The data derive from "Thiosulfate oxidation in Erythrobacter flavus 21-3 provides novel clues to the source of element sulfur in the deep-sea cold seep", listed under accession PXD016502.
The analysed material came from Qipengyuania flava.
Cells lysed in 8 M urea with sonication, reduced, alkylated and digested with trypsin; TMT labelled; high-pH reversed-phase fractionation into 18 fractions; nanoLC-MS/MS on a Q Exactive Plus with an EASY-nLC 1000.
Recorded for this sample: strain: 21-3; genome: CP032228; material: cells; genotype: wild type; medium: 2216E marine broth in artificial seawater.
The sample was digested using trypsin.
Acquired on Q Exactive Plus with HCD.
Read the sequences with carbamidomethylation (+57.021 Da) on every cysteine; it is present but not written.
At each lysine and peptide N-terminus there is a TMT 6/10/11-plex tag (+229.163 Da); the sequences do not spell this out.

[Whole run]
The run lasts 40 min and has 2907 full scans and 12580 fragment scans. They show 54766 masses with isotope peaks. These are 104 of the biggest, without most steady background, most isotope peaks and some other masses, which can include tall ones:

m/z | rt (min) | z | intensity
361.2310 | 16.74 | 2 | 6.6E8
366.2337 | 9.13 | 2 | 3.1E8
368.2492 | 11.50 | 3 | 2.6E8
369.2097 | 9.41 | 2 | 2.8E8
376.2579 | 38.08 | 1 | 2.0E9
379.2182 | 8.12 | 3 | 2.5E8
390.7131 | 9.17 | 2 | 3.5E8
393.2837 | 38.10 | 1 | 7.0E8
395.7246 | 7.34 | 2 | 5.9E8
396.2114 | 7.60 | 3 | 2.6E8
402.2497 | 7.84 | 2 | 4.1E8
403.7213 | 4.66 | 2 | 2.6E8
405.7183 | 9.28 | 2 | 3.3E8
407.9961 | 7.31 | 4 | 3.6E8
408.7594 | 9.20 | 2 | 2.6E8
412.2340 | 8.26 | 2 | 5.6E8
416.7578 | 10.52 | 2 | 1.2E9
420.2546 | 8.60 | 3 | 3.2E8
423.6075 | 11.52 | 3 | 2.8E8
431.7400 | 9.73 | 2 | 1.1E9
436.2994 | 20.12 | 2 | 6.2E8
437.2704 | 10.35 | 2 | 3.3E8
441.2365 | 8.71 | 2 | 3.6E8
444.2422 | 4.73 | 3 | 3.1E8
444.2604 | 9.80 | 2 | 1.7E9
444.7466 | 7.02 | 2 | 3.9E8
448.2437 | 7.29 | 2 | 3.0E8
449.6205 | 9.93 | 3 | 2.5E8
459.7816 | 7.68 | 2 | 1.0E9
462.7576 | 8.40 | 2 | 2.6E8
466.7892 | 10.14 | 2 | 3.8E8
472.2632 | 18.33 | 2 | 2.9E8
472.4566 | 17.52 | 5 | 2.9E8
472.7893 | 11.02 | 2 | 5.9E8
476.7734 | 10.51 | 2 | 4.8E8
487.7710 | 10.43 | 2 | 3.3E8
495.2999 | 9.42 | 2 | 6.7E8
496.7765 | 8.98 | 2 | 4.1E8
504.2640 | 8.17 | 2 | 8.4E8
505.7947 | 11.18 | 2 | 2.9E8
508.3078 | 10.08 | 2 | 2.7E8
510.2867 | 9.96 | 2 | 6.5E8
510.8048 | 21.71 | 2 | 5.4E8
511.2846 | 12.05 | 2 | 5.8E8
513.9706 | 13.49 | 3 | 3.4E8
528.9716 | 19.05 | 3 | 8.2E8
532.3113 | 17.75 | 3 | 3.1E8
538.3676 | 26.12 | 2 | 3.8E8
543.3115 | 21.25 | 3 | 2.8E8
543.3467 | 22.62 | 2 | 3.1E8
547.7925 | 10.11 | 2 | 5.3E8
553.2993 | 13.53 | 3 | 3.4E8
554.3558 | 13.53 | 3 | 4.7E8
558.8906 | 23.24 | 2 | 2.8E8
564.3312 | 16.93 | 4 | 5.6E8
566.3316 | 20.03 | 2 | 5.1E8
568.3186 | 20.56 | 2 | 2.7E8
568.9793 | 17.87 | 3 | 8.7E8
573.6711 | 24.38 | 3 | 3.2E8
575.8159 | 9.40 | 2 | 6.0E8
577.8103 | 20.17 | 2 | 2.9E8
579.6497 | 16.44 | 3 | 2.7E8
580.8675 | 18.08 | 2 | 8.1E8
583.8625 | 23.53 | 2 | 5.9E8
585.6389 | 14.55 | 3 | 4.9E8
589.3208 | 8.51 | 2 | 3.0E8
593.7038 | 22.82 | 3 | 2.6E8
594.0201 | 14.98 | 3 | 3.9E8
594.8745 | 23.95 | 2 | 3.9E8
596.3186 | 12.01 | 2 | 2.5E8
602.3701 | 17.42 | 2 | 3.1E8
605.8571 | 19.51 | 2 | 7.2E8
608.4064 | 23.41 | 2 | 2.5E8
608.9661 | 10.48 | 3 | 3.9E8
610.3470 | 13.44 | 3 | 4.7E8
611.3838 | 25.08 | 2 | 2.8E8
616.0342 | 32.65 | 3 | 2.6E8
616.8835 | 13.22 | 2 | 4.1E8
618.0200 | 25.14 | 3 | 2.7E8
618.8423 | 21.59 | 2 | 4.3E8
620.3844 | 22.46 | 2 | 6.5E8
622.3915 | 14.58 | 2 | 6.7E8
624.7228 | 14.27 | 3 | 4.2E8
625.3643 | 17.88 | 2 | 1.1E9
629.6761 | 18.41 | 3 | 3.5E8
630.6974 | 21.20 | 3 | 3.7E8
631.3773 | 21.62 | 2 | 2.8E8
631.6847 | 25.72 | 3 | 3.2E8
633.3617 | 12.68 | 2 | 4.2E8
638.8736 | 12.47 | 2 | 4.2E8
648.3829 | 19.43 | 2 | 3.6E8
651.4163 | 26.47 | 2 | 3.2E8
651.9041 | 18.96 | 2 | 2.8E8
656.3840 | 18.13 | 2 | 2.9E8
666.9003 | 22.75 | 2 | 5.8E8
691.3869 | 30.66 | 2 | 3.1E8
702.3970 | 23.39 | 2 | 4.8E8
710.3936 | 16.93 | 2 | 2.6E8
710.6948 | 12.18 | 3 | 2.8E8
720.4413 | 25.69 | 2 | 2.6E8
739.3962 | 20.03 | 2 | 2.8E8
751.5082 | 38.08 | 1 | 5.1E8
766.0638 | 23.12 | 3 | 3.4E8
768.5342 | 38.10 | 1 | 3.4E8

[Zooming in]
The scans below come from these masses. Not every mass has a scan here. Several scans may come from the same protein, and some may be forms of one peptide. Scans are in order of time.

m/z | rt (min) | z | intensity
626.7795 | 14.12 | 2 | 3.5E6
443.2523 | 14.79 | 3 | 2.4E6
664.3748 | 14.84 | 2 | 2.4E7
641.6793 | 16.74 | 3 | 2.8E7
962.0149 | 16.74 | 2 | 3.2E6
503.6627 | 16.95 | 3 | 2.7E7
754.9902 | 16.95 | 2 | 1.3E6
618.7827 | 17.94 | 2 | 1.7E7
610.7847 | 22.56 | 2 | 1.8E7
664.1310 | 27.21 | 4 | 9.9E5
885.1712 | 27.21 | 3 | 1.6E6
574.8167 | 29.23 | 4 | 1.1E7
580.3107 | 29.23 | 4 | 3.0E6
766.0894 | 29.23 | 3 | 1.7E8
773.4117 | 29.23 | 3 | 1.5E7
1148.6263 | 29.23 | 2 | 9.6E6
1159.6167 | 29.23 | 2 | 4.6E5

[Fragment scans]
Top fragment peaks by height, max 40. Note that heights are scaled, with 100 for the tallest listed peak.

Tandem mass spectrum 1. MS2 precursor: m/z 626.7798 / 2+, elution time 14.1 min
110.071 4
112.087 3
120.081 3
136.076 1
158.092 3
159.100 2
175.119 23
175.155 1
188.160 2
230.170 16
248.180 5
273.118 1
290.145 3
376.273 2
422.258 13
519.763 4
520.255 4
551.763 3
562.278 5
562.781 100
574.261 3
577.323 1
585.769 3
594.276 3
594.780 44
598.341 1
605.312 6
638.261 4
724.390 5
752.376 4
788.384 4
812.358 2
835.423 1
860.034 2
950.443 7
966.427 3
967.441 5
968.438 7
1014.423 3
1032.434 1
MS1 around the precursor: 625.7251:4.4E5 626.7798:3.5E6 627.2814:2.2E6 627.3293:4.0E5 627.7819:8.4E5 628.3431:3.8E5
Best match: M[+15.9949]YEFM[+15.9949]DR 90%
Source protein: Large ribosomal subunit protein uL5 (rplE, A0A222ETJ1, Qipengyuania flava)
Fragment ions: 175.119 y1, 290.145 y2, 158.092 y1-NH3, 273.118 y2-NH3, 520.255 y4-CH4SO, 812.358 y6-CH4SO, 605.312 b3-CH4SO, 594.780 precursor-CH4SO^2+, 112.087 imm R-NH3, 120.081 imm F, 136.076 imm Y, 230.170 tag ion

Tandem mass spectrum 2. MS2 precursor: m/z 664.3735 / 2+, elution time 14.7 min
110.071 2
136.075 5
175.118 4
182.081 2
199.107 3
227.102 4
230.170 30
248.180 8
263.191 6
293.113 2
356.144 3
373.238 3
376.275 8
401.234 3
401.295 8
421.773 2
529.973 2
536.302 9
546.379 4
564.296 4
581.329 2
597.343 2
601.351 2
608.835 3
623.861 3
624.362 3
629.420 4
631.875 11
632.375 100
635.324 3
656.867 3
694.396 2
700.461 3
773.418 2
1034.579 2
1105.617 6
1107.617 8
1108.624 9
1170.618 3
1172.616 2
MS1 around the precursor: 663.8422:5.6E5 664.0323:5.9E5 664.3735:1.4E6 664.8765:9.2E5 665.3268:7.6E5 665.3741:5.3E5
Best match: GNYAM[+15.9949]GLK 90%
Source protein: Large ribosomal subunit protein uL5 (rplE, A0A222ETJ1, Qipengyuania flava)
Fragment ions: 376.275 y1, 546.379 y3, 401.234 b2, 564.296 b3, 629.420 y4-CH4SO, 373.238 a2, 536.302 a3, 632.375 precursor-CH4SO^2+, 136.075 imm Y, 230.170 tag ion

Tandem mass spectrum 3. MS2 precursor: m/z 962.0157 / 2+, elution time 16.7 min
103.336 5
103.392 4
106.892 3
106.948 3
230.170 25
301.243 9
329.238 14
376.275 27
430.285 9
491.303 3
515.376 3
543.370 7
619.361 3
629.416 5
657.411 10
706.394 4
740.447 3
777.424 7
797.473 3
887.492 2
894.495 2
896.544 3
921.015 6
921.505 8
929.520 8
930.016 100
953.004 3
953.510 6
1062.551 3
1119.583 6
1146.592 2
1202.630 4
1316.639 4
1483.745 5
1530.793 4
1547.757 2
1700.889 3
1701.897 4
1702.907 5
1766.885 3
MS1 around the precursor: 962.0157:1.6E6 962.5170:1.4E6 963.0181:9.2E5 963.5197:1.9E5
Best match: VTLNM[+15.9949]GVGEASQDK 99%
Source protein: Large ribosomal subunit protein uL5 (rplE, A0A222ETJ1, Qipengyuania flava)
Fragment ions: 376.275 y1, 491.303 y2, 619.361 y3, 706.394 y4, 777.424 y5, 1062.551 y8, 1119.583 y9, 329.238 b1, 430.285 b2, 543.370 b3, 657.411 b4, 1146.592 b9, 1547.757 b13, 1530.793 y13-CH4SO, 740.447 b5-CH4SO, 797.473 b6-CH4SO, 896.544 b7-CH4SO, 301.243 a1, 515.376 a3, 629.416 a4, 930.016 precursor-CH4SO^2+, 953.004 precursor-H2O^2+, 953.510 precursor-NH3^2+, 230.170 tag ion

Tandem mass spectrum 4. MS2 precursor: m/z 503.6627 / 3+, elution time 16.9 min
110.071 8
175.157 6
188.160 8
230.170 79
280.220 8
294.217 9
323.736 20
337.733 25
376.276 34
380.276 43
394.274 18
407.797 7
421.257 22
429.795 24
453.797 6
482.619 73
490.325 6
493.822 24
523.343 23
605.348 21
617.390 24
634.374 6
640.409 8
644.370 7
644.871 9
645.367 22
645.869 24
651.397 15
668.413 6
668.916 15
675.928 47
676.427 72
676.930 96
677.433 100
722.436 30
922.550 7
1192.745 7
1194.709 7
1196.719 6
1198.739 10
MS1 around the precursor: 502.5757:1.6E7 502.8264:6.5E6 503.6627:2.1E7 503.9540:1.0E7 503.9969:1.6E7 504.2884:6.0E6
Best match: KSIAQFK 99%
Source protein: Large ribosomal subunit protein uL5 (rplE, A0A222ETJ1, Qipengyuania flava)
Fragment ions: 376.276 y1, 523.343 y2, 651.397 y3, 722.436 y4, 922.550 y6, 294.217 b1^2+, 337.733 b2^2+, 394.274 b3^2+, 429.795 b4^2+, 493.822 b5^2+, 634.374 y3-NH3, 230.170 tag ion

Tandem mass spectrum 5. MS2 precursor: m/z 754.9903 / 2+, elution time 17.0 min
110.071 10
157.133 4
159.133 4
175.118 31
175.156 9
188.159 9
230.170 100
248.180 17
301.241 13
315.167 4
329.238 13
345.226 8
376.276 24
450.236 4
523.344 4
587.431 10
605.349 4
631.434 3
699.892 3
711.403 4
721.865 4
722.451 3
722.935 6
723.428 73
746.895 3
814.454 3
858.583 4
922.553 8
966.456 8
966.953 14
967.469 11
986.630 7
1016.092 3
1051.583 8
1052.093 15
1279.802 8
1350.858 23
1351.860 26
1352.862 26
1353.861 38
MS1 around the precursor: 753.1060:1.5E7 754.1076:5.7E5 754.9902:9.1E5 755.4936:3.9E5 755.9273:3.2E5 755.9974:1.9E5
Same neutral mass as scan 4, in a different charge state and at about the same time. The peaks in common include that scan's y1, y2, y4 and y6.
Best match: KSIAQFK 90%
Source protein: Large ribosomal subunit protein uL5 (rplE, A0A222ETJ1, Qipengyuania flava)
Fragment ions: 376.276 y1, 523.344 y2, 722.451 y4, 922.553 y6, 587.431 b1, 858.583 b4, 986.630 b5, 230.170 tag ion

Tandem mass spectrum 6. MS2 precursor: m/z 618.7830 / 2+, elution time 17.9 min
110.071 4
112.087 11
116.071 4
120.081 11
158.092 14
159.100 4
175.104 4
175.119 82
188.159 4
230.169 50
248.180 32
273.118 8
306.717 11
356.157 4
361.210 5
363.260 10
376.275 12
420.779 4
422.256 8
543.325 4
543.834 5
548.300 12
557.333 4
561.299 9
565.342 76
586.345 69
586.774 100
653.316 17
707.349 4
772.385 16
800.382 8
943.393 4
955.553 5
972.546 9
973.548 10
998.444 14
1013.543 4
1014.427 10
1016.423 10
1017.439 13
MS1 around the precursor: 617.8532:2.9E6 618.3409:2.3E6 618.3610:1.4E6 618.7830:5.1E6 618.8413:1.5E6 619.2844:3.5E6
Best match: MYEFM[+15.9949]DR 98%
Source protein: Large ribosomal subunit protein uL5 (rplE, A0A222ETJ1, Qipengyuania flava)
Fragment ions: 175.119 y1, 361.210 b1, 653.316 b3, 800.382 b4, 158.092 y1-NH3, 273.118 y2-NH3, 998.444 b6-CH4SO, 772.385 a4, 112.087 imm R-NH3, 120.081 imm F, 230.169 tag ion

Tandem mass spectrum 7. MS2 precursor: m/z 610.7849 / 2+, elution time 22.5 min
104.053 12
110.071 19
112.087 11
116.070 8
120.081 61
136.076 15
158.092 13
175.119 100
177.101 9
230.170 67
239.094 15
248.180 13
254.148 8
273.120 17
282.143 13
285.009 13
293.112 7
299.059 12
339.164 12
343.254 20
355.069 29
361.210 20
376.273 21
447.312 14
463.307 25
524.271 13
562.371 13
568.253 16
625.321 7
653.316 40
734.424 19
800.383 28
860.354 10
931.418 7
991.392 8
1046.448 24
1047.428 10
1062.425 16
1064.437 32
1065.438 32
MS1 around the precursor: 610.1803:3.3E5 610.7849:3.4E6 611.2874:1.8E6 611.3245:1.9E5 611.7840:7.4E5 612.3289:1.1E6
Relative to scan 6, this peptide measures about 16.00 Da lighter. The peaks in common include scan 6's b1, b3, b4 and y1.
Best match: MYEFMDR 99%
Source protein: Large ribosomal subunit protein uL5 (rplE, A0A222ETJ1, Qipengyuania flava)
Fragment ions: 175.119 y1, 568.253 y4, 860.354 y6, 361.210 b1, 524.271 b2, 653.316 b3, 800.383 b4, 931.418 b5, 1046.448 b6, 158.092 y1-NH3, 273.120 y2-NH3, 625.321 a3, 293.112 internal YE, 104.053 imm M, 112.087 imm R-NH3, 120.081 imm F, 136.076 imm Y, 230.170 tag ion

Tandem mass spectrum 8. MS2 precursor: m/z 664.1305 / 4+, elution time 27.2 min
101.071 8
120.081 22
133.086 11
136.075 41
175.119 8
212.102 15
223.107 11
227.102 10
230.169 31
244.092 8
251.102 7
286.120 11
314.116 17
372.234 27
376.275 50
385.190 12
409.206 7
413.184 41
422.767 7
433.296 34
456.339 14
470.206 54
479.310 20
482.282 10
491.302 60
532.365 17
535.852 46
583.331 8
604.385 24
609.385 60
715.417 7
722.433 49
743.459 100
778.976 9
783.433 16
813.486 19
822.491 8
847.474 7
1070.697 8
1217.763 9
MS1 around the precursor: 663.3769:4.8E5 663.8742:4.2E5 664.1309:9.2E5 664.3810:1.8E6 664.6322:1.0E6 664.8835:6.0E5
Best match: KEQIIFPEISYDQIDK 99%
Source protein: Large ribosomal subunit protein uL5 (rplE, A0A222ETJ1, Qipengyuania flava)
Fragment ions: 376.275 y1, 491.302 y2, 604.385 y3, 847.474 y5, 422.767 b3^2+, 479.310 b4^2+, 1070.697 b5, 535.852 b5^2+, 1217.763 b6, 609.385 b6^2+, 722.433 b8^2+, 778.976 b9^2+, 822.491 b10^2+, 715.417 y4-NH3, 813.486 b10-H2O^2+, 223.107 internal SY-CO, 227.102 internal PE, 244.092 internal DQ, 251.102 internal SY, 101.071 imm Q, 120.081 imm F, 136.075 imm Y, 230.169 tag ion

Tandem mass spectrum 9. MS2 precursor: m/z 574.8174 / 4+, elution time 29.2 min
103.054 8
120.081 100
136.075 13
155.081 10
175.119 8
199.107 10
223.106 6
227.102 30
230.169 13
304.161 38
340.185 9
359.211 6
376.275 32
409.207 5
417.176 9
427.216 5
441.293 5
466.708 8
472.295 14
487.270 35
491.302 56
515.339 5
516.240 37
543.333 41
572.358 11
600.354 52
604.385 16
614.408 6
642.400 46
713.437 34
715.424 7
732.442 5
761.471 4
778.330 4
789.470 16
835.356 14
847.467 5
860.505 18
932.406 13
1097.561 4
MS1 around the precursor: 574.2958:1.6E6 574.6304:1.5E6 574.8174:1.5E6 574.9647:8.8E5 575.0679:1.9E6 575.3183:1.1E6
Against scan 8, the neutral mass is about 357.25 Da lighter. Recurring here: scan 8's y1, y2, y3 and y5. Moved by the same mass: scan 8's b5 to 713.437 (b4 here), b6 to 860.505 (b5 here).
Best match: EQIIFPEISYDQIDK 99%
Source protein: Large ribosomal subunit protein uL5 (rplE, A0A222ETJ1, Qipengyuania flava)
Fragment ions: 376.275 y1, 491.302 y2, 604.385 y3, 732.442 y4, 847.467 y5, 1097.561 y7, 359.211 b1, 487.270 b2, 600.354 b3, 713.437 b4, 860.505 b5, 715.424 y4-NH3, 572.358 a3, 199.107 internal PE-CO, 227.102 internal PE, 340.185 internal PEI, 427.216 internal PEIS, 120.081 imm F, 136.075 imm Y, 230.169 tag ion

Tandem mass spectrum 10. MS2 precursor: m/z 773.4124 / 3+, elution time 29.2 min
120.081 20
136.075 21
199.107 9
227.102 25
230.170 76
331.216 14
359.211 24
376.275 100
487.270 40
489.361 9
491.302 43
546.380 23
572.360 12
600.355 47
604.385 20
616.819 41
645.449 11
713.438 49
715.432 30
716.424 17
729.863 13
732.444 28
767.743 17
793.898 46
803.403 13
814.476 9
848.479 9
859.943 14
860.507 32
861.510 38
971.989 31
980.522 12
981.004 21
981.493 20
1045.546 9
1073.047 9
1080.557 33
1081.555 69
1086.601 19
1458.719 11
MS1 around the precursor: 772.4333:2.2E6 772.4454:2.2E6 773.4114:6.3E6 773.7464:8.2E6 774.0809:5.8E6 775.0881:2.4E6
Against scan 9, this peptide measures about 21.97 Da heavier. Recurring here: scan 9's b2, b3, b4, b5, y1, y2, y3 and y4.
Best match: EQIIFPEISYDQIDK with a sodium ion in place of a proton (+21.982 Da); the site is not settled 90%
Source protein: Large ribosomal subunit protein uL5 (rplE, A0A222ETJ1, Qipengyuania flava)
Fragment ions: 376.275 y1, 491.302 y2, 604.385 y3, 732.444 y4, 616.819 y8^2+, 1458.719 y10, 729.863 y10^2+, 803.403 y11^2+, 859.943 y12^2+, 980.522 y14^2+, 359.211 b1, 487.270 b2, 600.355 b3, 713.438 b4, 860.507 b5, 1086.601 b7, 331.216 a1, 572.360 a3, 767.743 precursor-NH3^3+, 199.107 internal PE-CO, 227.102 internal PE, 120.081 imm F, 136.075 imm Y, 230.170 tag ion

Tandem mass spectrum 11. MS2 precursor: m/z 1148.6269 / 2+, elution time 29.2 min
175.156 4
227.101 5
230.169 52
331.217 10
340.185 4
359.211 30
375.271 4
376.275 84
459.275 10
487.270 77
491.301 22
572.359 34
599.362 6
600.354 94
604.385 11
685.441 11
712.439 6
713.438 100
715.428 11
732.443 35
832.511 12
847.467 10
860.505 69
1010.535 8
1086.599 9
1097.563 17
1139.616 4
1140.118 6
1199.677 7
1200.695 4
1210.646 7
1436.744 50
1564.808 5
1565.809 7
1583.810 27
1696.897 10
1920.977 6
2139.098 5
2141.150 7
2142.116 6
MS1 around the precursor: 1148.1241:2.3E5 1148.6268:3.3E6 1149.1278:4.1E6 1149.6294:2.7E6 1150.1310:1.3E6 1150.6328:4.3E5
The same neutral mass as scan 9, in a different charge state and at about the same time. The peaks in common include that scan's b4, b5, y1, y2, y3, y4, y5 and y7.
Best match: EQIIFPEISYDQIDK 99%
Source protein: Large ribosomal subunit protein uL5 (rplE, A0A222ETJ1, Qipengyuania flava)
Fragment ions: 376.275 y1, 491.301 y2, 604.385 y3, 732.443 y4, 847.467 y5, 1010.535 y6, 1097.563 y7, 1210.646 y8, 1436.744 y10, 1583.810 y11, 1696.897 y12, 359.211 b1, 487.270 b2, 600.354 b3, 713.438 b4, 860.505 b5, 1086.599 b7, 1199.677 b8, 1564.808 b11, 1920.977 b14, 1565.809 y11-H2O, 331.217 a1, 459.275 a2, 572.359 a3, 685.441 a4, 832.511 a5, 1139.616 precursor-H2O^2+, 1140.118 precursor-NH3^2+, 227.101 internal PE, 340.185 internal PEI, 230.169 tag ion

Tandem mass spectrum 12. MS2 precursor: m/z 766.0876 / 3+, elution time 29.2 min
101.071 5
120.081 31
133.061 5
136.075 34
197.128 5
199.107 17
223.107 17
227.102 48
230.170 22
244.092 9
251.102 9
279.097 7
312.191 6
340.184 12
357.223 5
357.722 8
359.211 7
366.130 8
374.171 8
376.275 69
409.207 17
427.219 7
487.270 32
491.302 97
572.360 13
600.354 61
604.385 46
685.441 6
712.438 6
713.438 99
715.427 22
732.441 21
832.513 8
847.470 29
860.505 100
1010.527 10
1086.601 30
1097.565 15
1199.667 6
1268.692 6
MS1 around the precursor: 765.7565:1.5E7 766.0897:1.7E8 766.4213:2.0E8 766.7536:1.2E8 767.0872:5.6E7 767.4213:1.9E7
Same neutral mass as scan 9, in a different charge state and at about the same time. Shared peaks include scan 9's b4, b5, y1, y2, y3, y4, y5 and y7.
Best match: EQIIFPEISYDQIDK 99%
Source protein: Large ribosomal subunit protein uL5 (rplE, A0A222ETJ1, Qipengyuania flava)
Fragment ions: 376.275 y1, 491.302 y2, 604.385 y3, 732.441 y4, 847.470 y5, 1010.527 y6, 1097.565 y7, 359.211 b1, 487.270 b2, 600.354 b3, 713.438 b4, 860.505 b5, 1086.601 b7, 357.722 y4-H2O^2+, 572.360 a3, 685.441 a4, 832.513 a5, 199.107 internal PE-CO, 223.107 internal SY-CO, 227.102 internal PE, 244.092 internal DQ, 251.102 internal SY, 279.097 internal YD, 340.184 internal PEI, 366.130 internal SYD, 374.171 internal FPE, 427.219 internal PEIS, 101.071 imm Q, 120.081 imm F, 136.075 imm Y, 230.170 tag ion

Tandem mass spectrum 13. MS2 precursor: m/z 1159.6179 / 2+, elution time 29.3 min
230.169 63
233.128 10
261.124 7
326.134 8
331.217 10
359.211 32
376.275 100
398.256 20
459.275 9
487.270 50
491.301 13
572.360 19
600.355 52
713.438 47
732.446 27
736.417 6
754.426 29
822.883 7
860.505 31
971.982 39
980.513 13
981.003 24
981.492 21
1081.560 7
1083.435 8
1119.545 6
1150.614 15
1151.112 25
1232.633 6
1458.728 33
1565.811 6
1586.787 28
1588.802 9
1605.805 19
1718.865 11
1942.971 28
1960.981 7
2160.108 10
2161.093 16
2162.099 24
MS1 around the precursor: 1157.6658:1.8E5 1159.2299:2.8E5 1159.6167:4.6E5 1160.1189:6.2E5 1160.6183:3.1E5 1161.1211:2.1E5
The same neutral mass as scan 10, in a different charge state and at about the same time. Recurring here: scan 10's b3, b4, b5, y1, y2, y4, y10 and y14^2+.
Best match: EQIIFPEISYDQIDK + a sodium ion in place of a proton (+21.982 Da) (site open) 90%
Source protein: Large ribosomal subunit protein uL5 (rplE, A0A222ETJ1, Qipengyuania flava)
Fragment ions: 376.275 y1, 491.301 y2, 732.446 y4, 1119.545 y7, 1232.633 y8, 1458.728 y10, 1605.805 y11, 1718.865 y12, 980.513 y14^2+, 359.211 b1, 487.270 b2, 600.355 b3, 713.438 b4, 860.505 b5, 1586.787 b11, 1942.971 b14, 331.217 a1, 459.275 a2, 572.360 a3, 1150.614 precursor-H2O^2+, 1151.112 precursor-NH3^2+, 230.169 tag ion

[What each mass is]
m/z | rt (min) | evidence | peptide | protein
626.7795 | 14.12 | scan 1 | M[+15.9949]YEFM[+15.9949]DR | rplE
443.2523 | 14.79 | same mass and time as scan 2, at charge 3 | GNYAM[+15.9949]GLK | rplE
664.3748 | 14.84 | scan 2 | GNYAM[+15.9949]GLK | rplE
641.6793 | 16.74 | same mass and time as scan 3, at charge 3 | VTLNM[+15.9949]GVGEASQDK | rplE
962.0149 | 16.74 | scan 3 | VTLNM[+15.9949]GVGEASQDK | rplE
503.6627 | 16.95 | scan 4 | KSIAQFK | rplE
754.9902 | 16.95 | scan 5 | KSIAQFK | rplE
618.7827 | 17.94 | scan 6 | MYEFM[+15.9949]DR | rplE
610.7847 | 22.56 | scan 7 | MYEFMDR | rplE
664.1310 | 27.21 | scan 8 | KEQIIFPEISYDQIDK | rplE
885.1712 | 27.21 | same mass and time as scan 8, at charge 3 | KEQIIFPEISYDQIDK | rplE
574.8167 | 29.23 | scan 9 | EQIIFPEISYDQIDK | rplE
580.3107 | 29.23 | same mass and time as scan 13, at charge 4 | EQIIFPEISYDQIDK, carrying a sodium ion in place of a proton (+21.982 Da) at an undetermined site | rplE
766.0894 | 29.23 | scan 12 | EQIIFPEISYDQIDK | rplE
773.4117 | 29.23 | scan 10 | EQIIFPEISYDQIDK and a sodium ion in place of a proton (+21.982 Da), position not fixed by the fragments | rplE
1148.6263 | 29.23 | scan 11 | EQIIFPEISYDQIDK | rplE
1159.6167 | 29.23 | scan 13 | EQIIFPEISYDQIDK and a sodium ion in place of a proton (+21.982 Da), position not fixed by the fragments | rplE

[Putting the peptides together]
- Scans 1, 2, 3, 4, 5, 6, 7, 8, 9, 10, 11, 12 and 13: 6 peptides of Large ribosomal subunit protein uL5 (rplE, A0A222ETJ1, Qipengyuania flava). These scans cover residues 38-51, 76-82, 100-106 and 130-152 of its 192 residues.